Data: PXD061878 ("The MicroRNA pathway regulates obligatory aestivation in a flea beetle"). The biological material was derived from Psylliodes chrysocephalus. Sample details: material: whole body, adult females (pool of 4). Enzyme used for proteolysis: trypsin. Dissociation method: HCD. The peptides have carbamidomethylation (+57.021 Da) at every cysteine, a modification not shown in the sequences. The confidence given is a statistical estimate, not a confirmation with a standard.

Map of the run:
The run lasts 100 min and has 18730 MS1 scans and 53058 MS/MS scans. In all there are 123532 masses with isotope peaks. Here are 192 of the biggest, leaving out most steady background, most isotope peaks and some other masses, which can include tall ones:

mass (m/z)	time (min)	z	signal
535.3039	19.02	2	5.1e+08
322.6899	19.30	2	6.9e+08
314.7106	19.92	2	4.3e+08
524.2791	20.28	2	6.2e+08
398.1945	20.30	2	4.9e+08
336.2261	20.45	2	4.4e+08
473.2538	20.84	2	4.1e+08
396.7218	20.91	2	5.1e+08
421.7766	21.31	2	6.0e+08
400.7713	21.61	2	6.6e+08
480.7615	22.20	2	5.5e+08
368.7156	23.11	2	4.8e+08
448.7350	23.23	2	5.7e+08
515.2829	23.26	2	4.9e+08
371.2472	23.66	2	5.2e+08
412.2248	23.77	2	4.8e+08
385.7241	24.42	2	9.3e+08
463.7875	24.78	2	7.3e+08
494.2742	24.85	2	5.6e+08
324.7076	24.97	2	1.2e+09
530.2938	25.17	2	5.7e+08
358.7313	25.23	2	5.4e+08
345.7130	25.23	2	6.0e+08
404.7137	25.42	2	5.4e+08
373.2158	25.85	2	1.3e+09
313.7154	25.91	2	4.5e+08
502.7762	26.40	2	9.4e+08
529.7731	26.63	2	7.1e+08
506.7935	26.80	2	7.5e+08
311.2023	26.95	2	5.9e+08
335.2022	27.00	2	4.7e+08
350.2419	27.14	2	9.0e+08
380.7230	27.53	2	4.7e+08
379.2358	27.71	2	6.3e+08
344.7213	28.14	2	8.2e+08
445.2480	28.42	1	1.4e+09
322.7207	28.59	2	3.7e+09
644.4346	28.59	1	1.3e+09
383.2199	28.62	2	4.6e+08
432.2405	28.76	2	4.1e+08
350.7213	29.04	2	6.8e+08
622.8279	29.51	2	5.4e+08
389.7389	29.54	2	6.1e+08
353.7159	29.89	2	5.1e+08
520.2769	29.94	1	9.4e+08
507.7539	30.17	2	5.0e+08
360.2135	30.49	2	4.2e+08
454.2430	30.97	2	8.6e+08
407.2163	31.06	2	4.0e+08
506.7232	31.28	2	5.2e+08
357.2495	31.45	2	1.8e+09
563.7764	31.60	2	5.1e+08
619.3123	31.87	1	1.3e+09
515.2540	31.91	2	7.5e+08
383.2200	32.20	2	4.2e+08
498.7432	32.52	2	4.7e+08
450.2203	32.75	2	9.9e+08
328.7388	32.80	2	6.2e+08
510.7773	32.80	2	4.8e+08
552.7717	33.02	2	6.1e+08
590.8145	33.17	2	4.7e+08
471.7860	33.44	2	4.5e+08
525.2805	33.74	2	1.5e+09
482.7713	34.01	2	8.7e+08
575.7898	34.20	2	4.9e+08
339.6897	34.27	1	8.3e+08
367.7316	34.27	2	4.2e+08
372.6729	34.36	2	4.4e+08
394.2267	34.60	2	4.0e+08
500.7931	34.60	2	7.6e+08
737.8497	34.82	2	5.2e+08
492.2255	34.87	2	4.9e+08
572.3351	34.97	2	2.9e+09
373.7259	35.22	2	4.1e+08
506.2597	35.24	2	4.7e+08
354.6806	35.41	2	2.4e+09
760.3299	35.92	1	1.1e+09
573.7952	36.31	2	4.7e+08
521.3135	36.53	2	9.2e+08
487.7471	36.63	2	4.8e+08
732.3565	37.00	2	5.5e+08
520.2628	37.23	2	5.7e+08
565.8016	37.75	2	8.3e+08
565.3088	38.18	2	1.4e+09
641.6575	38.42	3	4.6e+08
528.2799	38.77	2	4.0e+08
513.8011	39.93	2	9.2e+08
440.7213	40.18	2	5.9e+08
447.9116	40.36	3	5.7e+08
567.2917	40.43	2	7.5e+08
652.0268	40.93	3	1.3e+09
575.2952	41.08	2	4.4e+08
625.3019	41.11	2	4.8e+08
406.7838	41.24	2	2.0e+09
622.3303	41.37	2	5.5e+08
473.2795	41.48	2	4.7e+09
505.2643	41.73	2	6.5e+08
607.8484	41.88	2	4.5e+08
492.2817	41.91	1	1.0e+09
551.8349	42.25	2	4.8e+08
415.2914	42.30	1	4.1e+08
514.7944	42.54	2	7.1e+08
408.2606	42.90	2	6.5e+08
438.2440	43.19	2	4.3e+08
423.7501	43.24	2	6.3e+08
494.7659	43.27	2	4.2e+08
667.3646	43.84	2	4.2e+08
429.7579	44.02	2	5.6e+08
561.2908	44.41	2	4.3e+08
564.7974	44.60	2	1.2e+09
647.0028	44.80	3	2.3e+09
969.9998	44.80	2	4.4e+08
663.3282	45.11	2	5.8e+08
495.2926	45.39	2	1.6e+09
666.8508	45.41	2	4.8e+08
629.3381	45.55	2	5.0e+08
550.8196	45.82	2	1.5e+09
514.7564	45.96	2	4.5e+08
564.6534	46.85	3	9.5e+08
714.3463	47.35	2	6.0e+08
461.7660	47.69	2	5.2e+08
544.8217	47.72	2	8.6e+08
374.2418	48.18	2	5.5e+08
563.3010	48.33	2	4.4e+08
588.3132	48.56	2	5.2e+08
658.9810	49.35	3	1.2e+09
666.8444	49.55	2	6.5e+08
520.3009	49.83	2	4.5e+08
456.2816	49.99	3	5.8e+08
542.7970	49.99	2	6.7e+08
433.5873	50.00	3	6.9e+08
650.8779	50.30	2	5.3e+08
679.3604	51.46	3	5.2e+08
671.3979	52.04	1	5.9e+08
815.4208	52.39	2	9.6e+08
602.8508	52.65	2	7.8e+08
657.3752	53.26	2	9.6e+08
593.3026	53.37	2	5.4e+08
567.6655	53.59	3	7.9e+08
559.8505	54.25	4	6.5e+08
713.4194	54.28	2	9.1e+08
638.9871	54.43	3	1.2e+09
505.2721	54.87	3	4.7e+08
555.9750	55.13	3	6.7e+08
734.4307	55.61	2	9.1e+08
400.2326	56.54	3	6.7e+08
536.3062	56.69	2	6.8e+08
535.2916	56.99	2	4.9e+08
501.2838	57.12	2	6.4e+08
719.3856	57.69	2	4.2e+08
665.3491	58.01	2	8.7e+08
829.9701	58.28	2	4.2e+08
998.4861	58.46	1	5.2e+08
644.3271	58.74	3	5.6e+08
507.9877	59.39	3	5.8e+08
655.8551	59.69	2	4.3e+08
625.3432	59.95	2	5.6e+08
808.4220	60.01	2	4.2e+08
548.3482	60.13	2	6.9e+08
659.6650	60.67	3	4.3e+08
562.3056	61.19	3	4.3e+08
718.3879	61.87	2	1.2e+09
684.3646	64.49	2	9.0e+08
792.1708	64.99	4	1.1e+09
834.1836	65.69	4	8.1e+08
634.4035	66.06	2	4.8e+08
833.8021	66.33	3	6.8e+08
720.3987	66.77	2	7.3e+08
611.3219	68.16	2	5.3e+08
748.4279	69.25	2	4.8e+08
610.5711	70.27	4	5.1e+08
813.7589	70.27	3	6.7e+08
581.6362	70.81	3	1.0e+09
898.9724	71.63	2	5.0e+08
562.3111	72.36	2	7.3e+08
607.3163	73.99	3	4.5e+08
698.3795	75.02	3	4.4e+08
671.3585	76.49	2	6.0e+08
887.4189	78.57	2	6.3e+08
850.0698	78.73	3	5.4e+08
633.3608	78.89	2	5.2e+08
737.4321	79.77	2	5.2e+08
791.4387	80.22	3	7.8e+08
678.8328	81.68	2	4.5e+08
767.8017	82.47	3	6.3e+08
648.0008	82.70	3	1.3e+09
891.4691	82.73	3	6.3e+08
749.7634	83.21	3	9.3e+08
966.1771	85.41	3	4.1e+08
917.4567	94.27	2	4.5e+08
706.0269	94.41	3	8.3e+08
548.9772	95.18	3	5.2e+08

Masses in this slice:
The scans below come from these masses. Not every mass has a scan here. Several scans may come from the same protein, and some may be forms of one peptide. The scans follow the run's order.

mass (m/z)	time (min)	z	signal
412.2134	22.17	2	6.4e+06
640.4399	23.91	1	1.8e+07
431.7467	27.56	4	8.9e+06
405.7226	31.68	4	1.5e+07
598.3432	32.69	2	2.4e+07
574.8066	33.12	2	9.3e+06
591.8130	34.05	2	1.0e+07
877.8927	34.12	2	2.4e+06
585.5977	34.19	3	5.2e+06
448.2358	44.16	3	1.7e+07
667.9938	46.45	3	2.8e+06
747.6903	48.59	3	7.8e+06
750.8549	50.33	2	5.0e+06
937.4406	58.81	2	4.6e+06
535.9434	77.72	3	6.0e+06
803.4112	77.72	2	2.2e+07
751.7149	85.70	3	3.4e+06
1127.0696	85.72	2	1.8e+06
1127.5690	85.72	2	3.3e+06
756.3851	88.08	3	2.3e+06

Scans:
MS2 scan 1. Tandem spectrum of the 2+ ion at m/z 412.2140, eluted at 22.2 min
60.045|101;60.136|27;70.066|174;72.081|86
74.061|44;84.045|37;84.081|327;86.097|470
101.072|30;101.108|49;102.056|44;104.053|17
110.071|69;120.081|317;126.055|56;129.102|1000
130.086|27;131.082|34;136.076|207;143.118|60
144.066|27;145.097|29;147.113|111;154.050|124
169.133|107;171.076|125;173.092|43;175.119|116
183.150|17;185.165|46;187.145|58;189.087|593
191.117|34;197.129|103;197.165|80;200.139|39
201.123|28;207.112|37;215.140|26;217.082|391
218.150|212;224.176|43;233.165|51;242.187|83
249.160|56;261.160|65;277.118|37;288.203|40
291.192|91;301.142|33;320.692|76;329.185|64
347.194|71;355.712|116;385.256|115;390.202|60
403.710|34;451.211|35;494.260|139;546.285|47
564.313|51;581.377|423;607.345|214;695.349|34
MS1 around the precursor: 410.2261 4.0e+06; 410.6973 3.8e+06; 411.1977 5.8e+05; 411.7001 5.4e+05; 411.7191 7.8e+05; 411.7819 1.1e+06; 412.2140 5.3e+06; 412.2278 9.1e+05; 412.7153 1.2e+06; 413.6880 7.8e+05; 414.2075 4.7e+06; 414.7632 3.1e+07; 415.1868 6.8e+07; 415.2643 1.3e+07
Fragment ions: y1 = 147.113, y2 = 218.150, y3 = 347.194, y4 = 494.260, y5 = 607.345, b2 = 217.082, y1-H2O = 129.102, y1-NH3 = 130.086, y2-H2O = 200.139, y2-NH3 = 201.123, y3-H2O = 329.185, a1 = 60.045, a2 = 189.087, int ELF = 390.202, imm(E-H2O) = 84.045, imm(K-NH3) = 84.081, imm(L/I) = 86.097, imm(K) = 101.108, imm(E) = 102.056, imm(F) = 120.081
Rank 1: SELFEAK
Posterior probability: 0.99
Protein: Uncharacterized protein (PSYICH_LOCUS12801, A0A9P0CYG8)

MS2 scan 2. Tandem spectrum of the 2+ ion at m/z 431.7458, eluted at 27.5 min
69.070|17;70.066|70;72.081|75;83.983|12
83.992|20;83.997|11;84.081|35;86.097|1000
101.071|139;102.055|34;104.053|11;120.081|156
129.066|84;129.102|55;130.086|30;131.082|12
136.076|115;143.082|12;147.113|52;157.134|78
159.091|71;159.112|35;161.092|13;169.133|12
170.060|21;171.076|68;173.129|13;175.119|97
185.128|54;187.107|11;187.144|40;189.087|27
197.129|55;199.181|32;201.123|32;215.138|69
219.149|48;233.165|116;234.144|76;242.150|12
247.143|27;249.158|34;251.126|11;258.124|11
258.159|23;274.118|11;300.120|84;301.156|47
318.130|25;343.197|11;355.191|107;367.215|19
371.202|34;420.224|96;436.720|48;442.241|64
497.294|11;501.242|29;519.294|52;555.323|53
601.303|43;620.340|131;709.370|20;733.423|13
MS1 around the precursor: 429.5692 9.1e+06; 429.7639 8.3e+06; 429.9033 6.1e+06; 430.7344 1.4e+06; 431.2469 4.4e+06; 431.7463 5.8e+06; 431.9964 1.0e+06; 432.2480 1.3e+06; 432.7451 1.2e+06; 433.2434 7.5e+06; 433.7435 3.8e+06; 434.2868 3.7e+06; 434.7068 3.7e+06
Fragment ions: y1 = 147.113, y2 = 234.144, y3 = 420.224, y4 = 519.294, y5 = 620.340, y6 = 733.423, y6 2+ = 367.215, b2 = 129.066, b3 = 242.150, b4 = 343.197, y1-H2O = 129.102, y1-NH3 = 130.086, a2 = 101.071, int AI-CO = 157.134, int TV-CO = 173.129, int AI = 185.128, int IT-CO = 187.144, int IT-H2O = 197.129, int TV = 201.123, int IT = 215.138, int WS = 274.118, imm(V) = 72.081, imm(K-NH3) = 84.081, imm(L/I) = 86.097, imm(W) = 159.091
Rank 1: GAITVWSK isolated at M+1
Posterior probability: 0.99
Protein: Basement membrane-specific heparan sulfate proteoglycan core protein (PSYICH_LOCUS13547, A0A9P0D2X8)

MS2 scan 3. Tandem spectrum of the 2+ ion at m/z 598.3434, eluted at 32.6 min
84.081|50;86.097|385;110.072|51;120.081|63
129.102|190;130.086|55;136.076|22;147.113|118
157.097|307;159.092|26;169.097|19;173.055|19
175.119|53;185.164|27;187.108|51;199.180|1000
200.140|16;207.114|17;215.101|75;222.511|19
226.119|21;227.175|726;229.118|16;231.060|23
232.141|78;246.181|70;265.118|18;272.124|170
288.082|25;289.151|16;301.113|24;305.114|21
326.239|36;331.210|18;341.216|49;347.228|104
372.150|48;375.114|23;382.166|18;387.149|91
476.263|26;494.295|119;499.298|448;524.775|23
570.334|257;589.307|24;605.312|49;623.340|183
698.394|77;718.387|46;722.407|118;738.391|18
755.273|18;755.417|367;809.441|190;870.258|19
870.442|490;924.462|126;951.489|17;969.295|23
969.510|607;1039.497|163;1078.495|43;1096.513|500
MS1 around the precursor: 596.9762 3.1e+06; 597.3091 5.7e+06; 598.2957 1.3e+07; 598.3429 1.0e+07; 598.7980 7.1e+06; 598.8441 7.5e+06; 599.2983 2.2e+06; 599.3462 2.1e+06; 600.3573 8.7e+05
Fragment ions: y1 = 175.119, y2 = 232.141, y3 = 331.210, y5 = 499.298, y6 = 570.334, y7 = 698.394, y8 = 755.417, y9 = 870.442, y10 = 969.510, b2 = 227.175, y8-NH3 = 738.391, a2 = 199.180, int AP = 169.097, int DG = 173.055, int VD-CO = 187.108, int VD = 215.101, int DGQ = 301.113, int DGQA = 372.150, imm(L/I) = 86.097
Rank 1: LIVDGQAPAVGR
Posterior probability: 0.99
Protein: Basement membrane-specific heparan sulfate proteoglycan core protein (PSYICH_LOCUS13547, A0A9P0D2X8)
Likely co-fragmented peptide: VGDDSVEFTVK [z=2] - y1 = 147.113, b2 = 157.097, y2 = 246.181, b3 = 272.124, y3 = 347.228, b4 = 387.149, y4 = 494.295, y5 = 623.340, y6 = 722.407, y7 = 809.441, y8 = 924.462, y9 = 1039.497, y10 = 1096.513

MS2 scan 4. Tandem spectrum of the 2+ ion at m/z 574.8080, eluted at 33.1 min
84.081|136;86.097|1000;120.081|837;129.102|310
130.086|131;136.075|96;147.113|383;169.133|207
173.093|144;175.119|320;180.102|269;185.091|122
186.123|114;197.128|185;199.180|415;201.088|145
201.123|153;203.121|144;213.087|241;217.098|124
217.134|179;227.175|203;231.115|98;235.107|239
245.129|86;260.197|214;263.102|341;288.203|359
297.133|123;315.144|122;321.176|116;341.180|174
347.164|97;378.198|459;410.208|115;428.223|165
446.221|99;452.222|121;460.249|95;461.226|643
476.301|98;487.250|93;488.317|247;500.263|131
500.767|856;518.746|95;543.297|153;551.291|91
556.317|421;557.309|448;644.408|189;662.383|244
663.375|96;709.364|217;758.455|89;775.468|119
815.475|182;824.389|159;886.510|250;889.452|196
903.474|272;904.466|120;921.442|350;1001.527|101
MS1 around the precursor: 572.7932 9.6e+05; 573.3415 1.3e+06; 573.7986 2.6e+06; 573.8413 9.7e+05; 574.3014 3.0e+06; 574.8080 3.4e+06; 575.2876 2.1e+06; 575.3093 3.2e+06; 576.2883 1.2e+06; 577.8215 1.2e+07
Fragment ions: y1 = 175.119, y2 = 288.203, y4 = 488.317, y6 = 644.408, y7 = 758.455, y8 = 815.475, y9 = 886.510, y10 = 1001.527, b2 = 263.102, a2 = 235.107, imm(L/I) = 86.097, imm(F) = 120.081
Rank 1: FDAGNGVTVIR
Posterior probability: 0.99
Protein: Basement membrane-specific heparan sulfate proteoglycan core protein (PSYICH_LOCUS13547, A0A9P0D2X8)

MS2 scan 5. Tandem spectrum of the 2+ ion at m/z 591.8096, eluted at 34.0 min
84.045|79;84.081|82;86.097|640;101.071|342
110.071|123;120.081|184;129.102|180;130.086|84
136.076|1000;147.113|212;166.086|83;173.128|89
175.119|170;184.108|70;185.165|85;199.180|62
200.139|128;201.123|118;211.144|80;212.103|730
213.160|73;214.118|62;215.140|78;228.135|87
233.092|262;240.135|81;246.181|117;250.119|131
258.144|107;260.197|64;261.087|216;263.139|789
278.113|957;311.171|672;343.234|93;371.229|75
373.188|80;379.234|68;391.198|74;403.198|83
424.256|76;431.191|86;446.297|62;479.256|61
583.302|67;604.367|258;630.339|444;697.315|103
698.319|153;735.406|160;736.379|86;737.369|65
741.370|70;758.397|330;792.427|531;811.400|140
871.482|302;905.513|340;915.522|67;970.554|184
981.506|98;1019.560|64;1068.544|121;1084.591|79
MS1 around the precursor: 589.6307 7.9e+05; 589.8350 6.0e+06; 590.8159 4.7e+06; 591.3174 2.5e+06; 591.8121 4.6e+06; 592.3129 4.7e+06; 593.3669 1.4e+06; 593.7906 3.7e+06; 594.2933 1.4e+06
Fragment ions: y1 = 147.113, y2 = 246.181, y4 = 446.297, y6 = 604.367, y7 = 735.406, y8 = 792.427, y9 = 905.513, y10 = 1019.560, b2 = 278.113, b3 = 391.198, y1-H2O = 129.102, y1-NH3 = 130.086, b2-NH3 = 261.087, b3-H2O = 373.188, b4-NH3 = 431.191, a2 = 250.119, parent-NH3 2+ = 583.302, int TV-CO = 173.128, int NL-CO = 200.139, int TV = 201.123, int NL = 228.135, imm(K-NH3) = 84.081, imm(L/I) = 86.097, imm(Y) = 136.076
Rank 1: YNLGMGTTVVK
Posterior probability: 0.90
Protein: Basement membrane-specific heparan sulfate proteoglycan core protein (PSYICH_LOCUS13547, A0A9P0D2X8)

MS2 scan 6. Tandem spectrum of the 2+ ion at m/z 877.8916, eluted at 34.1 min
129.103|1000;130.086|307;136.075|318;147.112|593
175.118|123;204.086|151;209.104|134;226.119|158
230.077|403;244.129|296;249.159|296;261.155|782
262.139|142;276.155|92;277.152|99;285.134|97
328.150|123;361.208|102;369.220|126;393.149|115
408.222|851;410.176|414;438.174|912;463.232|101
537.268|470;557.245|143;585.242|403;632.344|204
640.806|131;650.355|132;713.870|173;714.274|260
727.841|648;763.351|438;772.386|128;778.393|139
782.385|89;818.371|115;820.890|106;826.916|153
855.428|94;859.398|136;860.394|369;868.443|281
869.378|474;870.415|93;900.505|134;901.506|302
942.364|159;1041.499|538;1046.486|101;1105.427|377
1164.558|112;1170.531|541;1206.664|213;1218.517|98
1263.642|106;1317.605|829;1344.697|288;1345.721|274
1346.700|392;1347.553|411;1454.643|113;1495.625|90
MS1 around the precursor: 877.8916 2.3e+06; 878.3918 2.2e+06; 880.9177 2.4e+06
Fragment ions: y1 = 147.112, y2 = 261.155, y3 = 408.222, y4 = 537.268, y5 = 650.355, y9 = 1041.499, y10 = 1170.531, y11 = 1317.605, y12 = 1454.643, y12 2+ = 727.841, y13 2+ = 763.351, b2 = 230.077, b4 = 438.174, b5 = 585.242, b6 = 714.274, b9 = 942.364, b10 = 1105.427, b11 = 1218.517, b12 = 1347.553, y1-H2O = 129.103, y1-NH3 = 130.086, y2-NH3 = 244.129, y5-H2O = 632.344, a4 = 410.176, a5 = 557.245, parent-NH3 2+ = 869.378, int AH = 209.104, int YL-CO = 249.159, int YL = 277.152, int HF = 285.134, imm(Y) = 136.075
Rank 1: NDAHFEGNGYLEFNK
Posterior probability: 0.99
Protein: Basement membrane-specific heparan sulfate proteoglycan core protein (PSYICH_LOCUS13547, A0A9P0D2X8)

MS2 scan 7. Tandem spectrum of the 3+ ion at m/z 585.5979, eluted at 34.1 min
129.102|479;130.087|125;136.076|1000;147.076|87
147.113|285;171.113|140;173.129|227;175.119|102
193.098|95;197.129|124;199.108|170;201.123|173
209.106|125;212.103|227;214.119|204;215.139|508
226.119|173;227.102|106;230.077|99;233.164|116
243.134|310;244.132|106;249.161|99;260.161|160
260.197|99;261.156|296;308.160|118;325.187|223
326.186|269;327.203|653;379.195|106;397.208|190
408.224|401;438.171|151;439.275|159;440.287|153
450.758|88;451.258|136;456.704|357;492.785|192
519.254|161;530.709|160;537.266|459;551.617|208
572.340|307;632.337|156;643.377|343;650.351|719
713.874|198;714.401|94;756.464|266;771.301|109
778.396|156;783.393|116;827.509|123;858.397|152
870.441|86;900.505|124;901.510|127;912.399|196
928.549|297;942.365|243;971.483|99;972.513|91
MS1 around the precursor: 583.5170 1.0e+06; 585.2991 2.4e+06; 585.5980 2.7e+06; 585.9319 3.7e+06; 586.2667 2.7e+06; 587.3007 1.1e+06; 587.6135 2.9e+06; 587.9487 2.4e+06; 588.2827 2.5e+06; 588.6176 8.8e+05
The same neutral mass as scan 6, at another charge and at about the same time. The peaks in common include that scan's b2, b4, b9, y1, y2, y3, y4 and y5.
Fragment ions: y1 = 147.113, y2 = 261.156, y3 = 408.224, y4 = 537.266, y5 = 650.351, y7 = 870.441, b2 = 230.077, b4 = 438.171, b7 = 771.301, b9 = 942.365, y1-H2O = 129.102, y1-NH3 = 130.087, y2-NH3 = 244.132, y4-H2O = 519.254, y5-H2O = 632.337, imm(Y) = 136.076
Rank 1: NDAHFEGNGYLEFNK
Posterior probability: 0.99
Protein: Basement membrane-specific heparan sulfate proteoglycan core protein (PSYICH_LOCUS13547, A0A9P0D2X8)

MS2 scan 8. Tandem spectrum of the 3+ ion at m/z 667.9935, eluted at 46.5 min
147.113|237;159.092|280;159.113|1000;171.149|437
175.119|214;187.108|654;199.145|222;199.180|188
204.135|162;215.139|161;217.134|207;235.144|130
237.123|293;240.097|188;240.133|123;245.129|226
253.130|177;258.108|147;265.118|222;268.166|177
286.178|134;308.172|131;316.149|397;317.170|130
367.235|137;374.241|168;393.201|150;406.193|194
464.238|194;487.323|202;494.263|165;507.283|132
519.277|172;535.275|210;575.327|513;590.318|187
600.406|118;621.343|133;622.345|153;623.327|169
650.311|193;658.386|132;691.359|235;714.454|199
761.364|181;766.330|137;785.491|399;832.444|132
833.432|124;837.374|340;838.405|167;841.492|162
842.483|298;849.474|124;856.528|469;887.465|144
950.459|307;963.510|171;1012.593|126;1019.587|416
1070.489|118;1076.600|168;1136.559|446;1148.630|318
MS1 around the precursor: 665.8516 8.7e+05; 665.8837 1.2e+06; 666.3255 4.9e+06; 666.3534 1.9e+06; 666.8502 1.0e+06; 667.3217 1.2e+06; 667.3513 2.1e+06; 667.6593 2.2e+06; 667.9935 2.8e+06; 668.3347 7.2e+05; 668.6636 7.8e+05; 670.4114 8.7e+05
Fragment ions: y1 = 147.113, y2 = 204.135, y4 = 406.193, y5 = 519.277, y6 = 590.318, y7 = 691.359, b5 = 623.327, y2-NH3 = 187.108
Rank 1: KVTMYVDGDGPFTAISDGK isolated at M+1
Posterior probability: 0.90
Protein: Basement membrane-specific heparan sulfate proteoglycan core protein (PSYICH_LOCUS13547, A0A9P0D2X8)

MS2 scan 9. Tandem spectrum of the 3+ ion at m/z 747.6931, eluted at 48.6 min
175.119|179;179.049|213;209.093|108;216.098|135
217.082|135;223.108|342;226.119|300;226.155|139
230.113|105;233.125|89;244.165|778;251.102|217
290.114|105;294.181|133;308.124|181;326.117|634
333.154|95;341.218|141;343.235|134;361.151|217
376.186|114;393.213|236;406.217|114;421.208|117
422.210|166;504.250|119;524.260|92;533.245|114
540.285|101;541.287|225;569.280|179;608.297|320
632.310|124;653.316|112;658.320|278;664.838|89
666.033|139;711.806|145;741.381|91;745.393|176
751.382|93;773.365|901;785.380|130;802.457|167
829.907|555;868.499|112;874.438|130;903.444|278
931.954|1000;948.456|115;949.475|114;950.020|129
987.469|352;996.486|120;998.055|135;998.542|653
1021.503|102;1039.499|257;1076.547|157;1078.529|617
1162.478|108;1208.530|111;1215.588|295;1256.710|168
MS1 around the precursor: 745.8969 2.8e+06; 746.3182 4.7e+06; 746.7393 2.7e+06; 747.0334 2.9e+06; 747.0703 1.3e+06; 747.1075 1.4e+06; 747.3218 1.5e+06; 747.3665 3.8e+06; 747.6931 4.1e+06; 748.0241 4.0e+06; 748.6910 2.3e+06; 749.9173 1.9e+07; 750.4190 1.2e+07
Fragment ions: y1 = 175.119, y4 = 504.250, y5 = 632.310, y6 = 745.393, y7 = 874.438, y8 = 1021.503, y9 = 1078.529, y10 = 1215.588, y10 2+ = 608.297, y11 2+ = 664.838, y13 2+ = 773.365, y14 2+ = 829.907, y15 2+ = 903.444, y16 2+ = 931.954, y18 2+ = 1039.499, b2 = 251.102, y17-NH3 2+ = 987.469, b3-H2O = 361.151, a2 = 223.108, int SQ = 216.098, int QGF = 333.154
Rank 1: YSQGFIGCIHGFELQNSQR
Posterior probability: 0.90
Protein: Basement membrane-specific heparan sulfate proteoglycan core protein (PSYICH_LOCUS13547, A0A9P0D2X8)

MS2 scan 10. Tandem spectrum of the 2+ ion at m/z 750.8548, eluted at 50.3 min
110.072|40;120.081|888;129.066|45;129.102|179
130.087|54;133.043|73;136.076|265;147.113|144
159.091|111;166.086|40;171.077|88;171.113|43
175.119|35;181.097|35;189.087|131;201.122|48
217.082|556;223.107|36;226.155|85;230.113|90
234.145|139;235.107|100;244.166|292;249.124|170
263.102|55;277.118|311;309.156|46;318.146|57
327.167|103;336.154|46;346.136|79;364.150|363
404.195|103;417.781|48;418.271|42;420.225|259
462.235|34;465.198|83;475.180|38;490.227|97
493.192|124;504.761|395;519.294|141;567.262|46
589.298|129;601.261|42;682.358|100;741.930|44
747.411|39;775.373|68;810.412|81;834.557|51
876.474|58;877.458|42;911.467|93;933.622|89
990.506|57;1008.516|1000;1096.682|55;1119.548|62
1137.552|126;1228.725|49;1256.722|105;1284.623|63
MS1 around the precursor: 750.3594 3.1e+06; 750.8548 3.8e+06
Fragment ions: y1 = 147.113, y2 = 234.145, y3 = 420.225, y4 = 519.294, y5 = 682.358, y6 = 810.412, y7 = 911.467, y8 = 1008.516, y8 2+ = 504.761, y9 = 1137.552, y10 = 1284.623, b2 = 217.082, b3 = 364.150, b4 = 493.192, y1-H2O = 129.102, y1-NH3 = 130.087, y8-H2O = 990.506, y9-H2O = 1119.548, b3-H2O = 346.136, b4-H2O = 475.180, a2 = 189.087, a3 = 336.154, a4 = 465.198, int TQ = 230.113, int DF-CO = 235.107, int FE-CO = 249.124, int DF = 263.102, int FE = 277.118, int PTQ-H2O = 309.156, int PTQ = 327.167, int PTQY = 490.227, int PTQYV = 589.298, int PTQYVW = 775.373, imm(F) = 120.081, imm(Y) = 136.076, imm(W) = 159.091
Rank 1: TDFEPTQYVWSK
Posterior probability: 0.99
Protein: Basement membrane-specific heparan sulfate proteoglycan core protein (PSYICH_LOCUS13547, A0A9P0D2X8)
Likely co-fragmented peptide: RPLILQLVYCPK [z=2] - y2 = 244.166, y3 = 404.195, y4 = 567.262, b7 = 834.557, b8 = 933.622, b9 = 1096.682, b10 = 1256.722

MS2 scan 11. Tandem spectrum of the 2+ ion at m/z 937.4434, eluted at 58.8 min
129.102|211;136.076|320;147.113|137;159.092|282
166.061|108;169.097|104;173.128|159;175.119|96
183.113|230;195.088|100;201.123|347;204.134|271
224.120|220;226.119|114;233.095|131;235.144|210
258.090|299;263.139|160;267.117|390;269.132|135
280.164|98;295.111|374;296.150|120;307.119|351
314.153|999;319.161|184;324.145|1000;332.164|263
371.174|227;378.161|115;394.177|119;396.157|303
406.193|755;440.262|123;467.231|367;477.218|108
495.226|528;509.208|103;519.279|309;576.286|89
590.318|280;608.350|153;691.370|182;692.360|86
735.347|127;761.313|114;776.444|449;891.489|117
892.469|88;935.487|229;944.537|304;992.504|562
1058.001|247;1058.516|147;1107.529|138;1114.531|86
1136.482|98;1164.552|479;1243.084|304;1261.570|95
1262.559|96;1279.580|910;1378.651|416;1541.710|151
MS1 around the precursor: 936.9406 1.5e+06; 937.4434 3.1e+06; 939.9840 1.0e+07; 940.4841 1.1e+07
Fragment ions: y1 = 147.113, y2 = 204.134, y3 = 319.161, y4 = 406.193, y5 = 519.279, y6 = 590.318, y9 = 935.487, y10 = 992.504, y11 = 1107.529, y12 = 1164.552, y13 = 1279.580, y14 = 1378.651, y15 = 1541.710, b2 = 201.123, b3 = 332.164, b4 = 495.226, y1-H2O = 129.102, y13-H2O = 1261.570, y13-NH3 = 1262.559, b2-H2O = 183.113, b3-H2O = 314.153, b4-H2O = 477.218, b5-H2O = 576.286, a2 = 173.128, a4 = 467.231, int TM = 233.095, int YV-CO = 235.144, int YV = 263.139, int MY-CO = 267.117, int MY = 295.111, int MYV = 394.177, int TMY = 396.157, int MYVD = 509.208, imm(Y) = 136.076
Rank 1: VTMYVDGDGPFTAISDGK isolated at M+1
Posterior probability: 0.99
Protein: Basement membrane-specific heparan sulfate proteoglycan core protein (PSYICH_LOCUS13547, A0A9P0D2X8)

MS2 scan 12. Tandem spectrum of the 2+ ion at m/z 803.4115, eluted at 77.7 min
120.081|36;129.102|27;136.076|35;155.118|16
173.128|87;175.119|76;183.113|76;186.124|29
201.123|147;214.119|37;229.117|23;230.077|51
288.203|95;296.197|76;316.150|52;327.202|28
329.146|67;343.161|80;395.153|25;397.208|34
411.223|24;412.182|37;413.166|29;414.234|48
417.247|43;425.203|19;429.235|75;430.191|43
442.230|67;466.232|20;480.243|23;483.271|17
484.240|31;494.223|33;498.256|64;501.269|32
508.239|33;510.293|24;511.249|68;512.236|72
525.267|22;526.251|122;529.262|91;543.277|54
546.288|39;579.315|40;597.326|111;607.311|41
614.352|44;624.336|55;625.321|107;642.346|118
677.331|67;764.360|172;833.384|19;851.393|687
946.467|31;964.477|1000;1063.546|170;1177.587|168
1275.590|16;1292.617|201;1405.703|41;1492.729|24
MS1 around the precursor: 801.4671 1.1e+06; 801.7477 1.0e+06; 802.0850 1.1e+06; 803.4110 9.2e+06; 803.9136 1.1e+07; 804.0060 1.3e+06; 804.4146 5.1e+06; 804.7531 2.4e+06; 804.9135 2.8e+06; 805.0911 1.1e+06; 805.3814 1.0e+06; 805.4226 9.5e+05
Fragment ions: y1 = 175.119, y2 = 288.203, y3 = 417.247, y4 = 546.288, y5 = 677.331, y6 = 764.360, y7 = 851.393, y8 = 964.477, y9 = 1063.546, y10 = 1177.587, y11 = 1292.617, y12 = 1405.703, y13 = 1492.729, b2 = 201.123, b4 = 429.235, b5 = 543.277, b6 = 642.346, y4-NH3 = 529.262, y7-H2O = 833.384, y8-H2O = 946.467, y11-NH3 = 1275.590, b2-H2O = 183.113, b3-H2O = 296.197, b4-H2O = 411.223, b5-H2O = 525.267, b5-NH3 = 526.251, b6-H2O = 624.336, b6-NH3 = 625.321, a2 = 173.128, a6 = 614.352, int NV-CO = 186.124, int NV = 214.119, int LD = 229.117, int DN = 230.077, int SLD = 316.150, int NVI = 327.202, int DNV = 329.146, int LDN = 343.161, int NVIS = 414.234, int SLDN = 430.191, int LDNV = 442.230
Rank 1: LSLDNVISSMEELR
Posterior probability: 0.99
Protein: Uncharacterized protein (PSYICH_LOCUS12801, A0A9P0CYG8)

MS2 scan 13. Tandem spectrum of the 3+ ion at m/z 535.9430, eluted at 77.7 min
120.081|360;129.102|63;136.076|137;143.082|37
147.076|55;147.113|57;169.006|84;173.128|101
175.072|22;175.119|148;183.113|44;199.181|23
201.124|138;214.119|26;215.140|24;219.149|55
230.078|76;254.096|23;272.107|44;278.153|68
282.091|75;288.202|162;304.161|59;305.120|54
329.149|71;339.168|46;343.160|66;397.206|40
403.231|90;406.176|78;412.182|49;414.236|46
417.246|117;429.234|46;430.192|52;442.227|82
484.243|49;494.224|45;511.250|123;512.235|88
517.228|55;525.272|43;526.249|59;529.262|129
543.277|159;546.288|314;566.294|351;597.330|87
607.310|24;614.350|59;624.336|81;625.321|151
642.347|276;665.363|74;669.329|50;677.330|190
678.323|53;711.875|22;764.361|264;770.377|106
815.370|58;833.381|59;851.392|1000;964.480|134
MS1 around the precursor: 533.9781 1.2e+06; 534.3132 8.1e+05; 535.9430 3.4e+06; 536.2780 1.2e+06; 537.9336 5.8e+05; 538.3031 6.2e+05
Same neutral mass as scan 12, in a different charge state and at about the same time. The peaks in common include that scan's y1, y2, y3, y4, y5, y6, y7 and y8.
Fragment ions: y1 = 175.119, y2 = 288.202, y3 = 417.246, y4 = 546.288, y5 = 677.330, y5 2+ = 339.168, y6 = 764.361, y7 = 851.392, y8 = 964.480, b2 = 201.124, b4 = 429.234, b5 = 543.277, b6 = 642.347, y4-NH3 = 529.262, y7-H2O = 833.381, b2-H2O = 183.113, b5-H2O = 525.272, b5-NH3 = 526.249, b6-H2O = 624.336, b6-NH3 = 625.321, a2 = 173.128, a6 = 614.350, int SS-CO = 147.076, int SS = 175.072, int NV = 214.119, int DN = 230.078, int LDN = 343.160, int NVIS = 414.236, int SLDN = 430.192, int LDNV = 442.227
Rank 1: LSLDNVISSMEELR
Posterior probability: 0.99
Protein: Uncharacterized protein (PSYICH_LOCUS12801, A0A9P0CYG8)

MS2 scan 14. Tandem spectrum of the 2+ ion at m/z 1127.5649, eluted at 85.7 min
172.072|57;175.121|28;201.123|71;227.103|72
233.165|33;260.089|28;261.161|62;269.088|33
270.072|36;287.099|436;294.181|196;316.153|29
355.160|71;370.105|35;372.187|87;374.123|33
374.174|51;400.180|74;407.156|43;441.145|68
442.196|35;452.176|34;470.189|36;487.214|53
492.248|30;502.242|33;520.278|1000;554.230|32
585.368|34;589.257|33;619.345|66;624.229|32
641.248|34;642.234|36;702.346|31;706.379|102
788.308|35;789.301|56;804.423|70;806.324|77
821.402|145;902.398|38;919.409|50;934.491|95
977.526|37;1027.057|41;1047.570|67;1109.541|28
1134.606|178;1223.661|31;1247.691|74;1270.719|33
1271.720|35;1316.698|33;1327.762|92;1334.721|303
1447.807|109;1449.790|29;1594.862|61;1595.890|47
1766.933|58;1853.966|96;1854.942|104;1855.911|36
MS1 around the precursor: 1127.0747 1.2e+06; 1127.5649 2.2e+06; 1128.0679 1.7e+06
Fragment ions: y2 = 294.181, y4 = 520.278, y5 = 619.345, y6 = 706.379, y7 = 821.402, y8 = 934.491, y9 = 1047.570, y10 = 1134.606, y11 = 1247.691, y12 = 1334.721, y13 = 1447.807, y14 = 1594.862, y16 = 1766.933, y17 = 1853.966, b2 = 172.072, b3 = 287.099, b4 = 400.180, b5 = 487.214, b8 = 806.324, b9 = 919.409, y12-H2O = 1316.698, b3-H2O = 269.088, b3-NH3 = 270.072, b5-NH3 = 470.189, b7-H2O = 641.248, b7-NH3 = 642.234, b8-NH3 = 789.301, b9-NH3 = 902.398, a4 = 372.187, int IS = 201.123, int PE = 227.103, int FI-CO = 233.165, int SGD = 260.089, int FI = 261.161, int DIS = 316.153, int PEF = 374.174, int SGDF = 407.156
Rank 1: GNDISGDFISLSLIDSVPEFK isolated at M+1
Posterior probability: 0.99
Protein: Basement membrane-specific heparan sulfate proteoglycan core protein (PSYICH_LOCUS13547, A0A9P0D2X8)

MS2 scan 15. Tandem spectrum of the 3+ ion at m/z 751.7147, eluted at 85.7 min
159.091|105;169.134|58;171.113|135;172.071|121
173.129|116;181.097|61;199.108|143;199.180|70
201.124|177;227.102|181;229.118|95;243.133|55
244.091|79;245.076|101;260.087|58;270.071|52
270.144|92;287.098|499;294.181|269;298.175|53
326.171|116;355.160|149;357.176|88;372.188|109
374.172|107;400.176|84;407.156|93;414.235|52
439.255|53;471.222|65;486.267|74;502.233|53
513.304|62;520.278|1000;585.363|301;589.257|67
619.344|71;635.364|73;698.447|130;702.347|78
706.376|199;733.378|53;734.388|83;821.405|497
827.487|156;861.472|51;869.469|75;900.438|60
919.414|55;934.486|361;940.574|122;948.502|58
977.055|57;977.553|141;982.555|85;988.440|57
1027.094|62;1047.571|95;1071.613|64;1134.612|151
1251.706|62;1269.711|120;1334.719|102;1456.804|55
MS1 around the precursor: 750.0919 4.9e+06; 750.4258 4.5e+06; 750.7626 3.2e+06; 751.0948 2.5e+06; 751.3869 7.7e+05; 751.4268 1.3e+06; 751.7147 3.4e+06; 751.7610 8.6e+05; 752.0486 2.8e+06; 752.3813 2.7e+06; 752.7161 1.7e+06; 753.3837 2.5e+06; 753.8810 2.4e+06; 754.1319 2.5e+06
Fragment ions: y2 = 294.181, y4 = 520.278, y5 = 619.344, y6 = 706.376, y7 = 821.405, y8 = 934.486, y9 = 1047.571, y10 = 1134.612, y12 = 1334.719, b2 = 172.071, b3 = 287.098, b9 = 919.414, b3-NH3 = 270.071, b10-H2O = 988.440, int IS-CO = 173.129, int PE-CO = 199.108, int IS = 201.124, int PE = 227.102, int DI = 229.118, int SGD = 260.087, int VPE = 326.171, int PEF = 374.172, int SGDF = 407.156
Rank 1: GNDISGDFISLSLIDSVPEFK
Posterior probability: 0.99
Protein: Basement membrane-specific heparan sulfate proteoglycan core protein (PSYICH_LOCUS13547, A0A9P0D2X8)
Likely co-fragmented peptide: LGGSVVLDQLPTMLEIPEVIK [z=3] - b2 = 171.113, b5 = 414.235, b6 = 513.304, y5 = 585.363, y6 = 698.447, y7 = 827.487, b9 = 869.469, y8 = 940.574, b10 = 982.555, y9 = 1071.613, y11 = 1269.711

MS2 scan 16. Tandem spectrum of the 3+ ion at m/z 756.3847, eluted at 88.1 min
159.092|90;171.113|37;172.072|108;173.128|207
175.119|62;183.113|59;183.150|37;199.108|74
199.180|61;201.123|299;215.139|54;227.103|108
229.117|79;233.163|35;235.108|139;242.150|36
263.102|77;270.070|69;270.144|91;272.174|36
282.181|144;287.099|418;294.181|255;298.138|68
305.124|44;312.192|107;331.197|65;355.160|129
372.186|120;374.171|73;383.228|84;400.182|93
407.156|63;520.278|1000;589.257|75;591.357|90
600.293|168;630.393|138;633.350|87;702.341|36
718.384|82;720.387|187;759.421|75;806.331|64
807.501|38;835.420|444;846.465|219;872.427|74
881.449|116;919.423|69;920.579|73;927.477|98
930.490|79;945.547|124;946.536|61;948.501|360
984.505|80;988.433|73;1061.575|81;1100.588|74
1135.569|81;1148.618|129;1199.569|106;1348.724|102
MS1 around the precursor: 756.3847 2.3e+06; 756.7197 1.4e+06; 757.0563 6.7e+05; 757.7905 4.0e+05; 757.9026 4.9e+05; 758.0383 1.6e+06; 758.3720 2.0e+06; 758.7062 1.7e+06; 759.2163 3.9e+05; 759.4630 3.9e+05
Fragment ions: no assignments
Rank 1: unidentified

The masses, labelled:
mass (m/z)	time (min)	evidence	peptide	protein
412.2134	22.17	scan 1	SELFEAK	Uncharacterized protein (A0A9P0CYG8)
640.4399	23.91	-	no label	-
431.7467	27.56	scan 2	GAITVWSK isolated at M+1	Basement membrane-specific heparan sulfate proteoglycan core protein (A0A9P0D2X8)
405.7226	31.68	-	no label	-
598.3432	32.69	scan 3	LIVDGQAPAVGR	Basement membrane-specific heparan sulfate proteoglycan core protein (A0A9P0D2X8)
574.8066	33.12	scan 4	FDAGNGVTVIR	Basement membrane-specific heparan sulfate proteoglycan core protein (A0A9P0D2X8)
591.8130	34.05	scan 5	YNLGMGTTVVK	Basement membrane-specific heparan sulfate proteoglycan core protein (A0A9P0D2X8)
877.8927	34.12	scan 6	NDAHFEGNGYLEFNK	Basement membrane-specific heparan sulfate proteoglycan core protein (A0A9P0D2X8)
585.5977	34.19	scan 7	NDAHFEGNGYLEFNK	Basement membrane-specific heparan sulfate proteoglycan core protein (A0A9P0D2X8)
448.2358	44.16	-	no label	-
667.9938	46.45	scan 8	KVTMYVDGDGPFTAISDGK isolated at M+1	Basement membrane-specific heparan sulfate proteoglycan core protein (A0A9P0D2X8)
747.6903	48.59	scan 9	YSQGFIGCIHGFELQNSQR	Basement membrane-specific heparan sulfate proteoglycan core protein (A0A9P0D2X8)
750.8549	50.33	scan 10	TDFEPTQYVWSK	Basement membrane-specific heparan sulfate proteoglycan core protein (A0A9P0D2X8)
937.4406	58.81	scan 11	VTMYVDGDGPFTAISDGK isolated at M+1	Basement membrane-specific heparan sulfate proteoglycan core protein (A0A9P0D2X8)
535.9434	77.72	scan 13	LSLDNVISSMEELR	Uncharacterized protein (A0A9P0CYG8)
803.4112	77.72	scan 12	LSLDNVISSMEELR	Uncharacterized protein (A0A9P0CYG8)
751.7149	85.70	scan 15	GNDISGDFISLSLIDSVPEFK	Basement membrane-specific heparan sulfate proteoglycan core protein (A0A9P0D2X8)
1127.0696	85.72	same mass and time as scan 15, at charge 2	GNDISGDFISLSLIDSVPEFK	Basement membrane-specific heparan sulfate proteoglycan core protein (A0A9P0D2X8)
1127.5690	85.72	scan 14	GNDISGDFISLSLIDSVPEFK isolated at M+1	Basement membrane-specific heparan sulfate proteoglycan core protein (A0A9P0D2X8)
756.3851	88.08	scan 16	no label	-

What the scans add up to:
- Scans 1, 12 and 13: 2 peptides of Uncharacterized protein (PSYICH_LOCUS12801, A0A9P0CYG8). These scans cover residues 29-35 and 89-102 of its 149 residues.
- Scans 2, 3, 4, 5, 6, 7, 8, 9, 10, 11, 14 and 15: 10 peptides of Basement membrane-specific heparan sulfate proteoglycan core protein (PSYICH_LOCUS13547, A0A9P0D2X8). These scans cover residues 3370-3377, 3453-3464, 3561-3592, 3613-3631, 3839-3849, 3873-3884, 4051-4065 and 4197-4215 of its 4245 residues.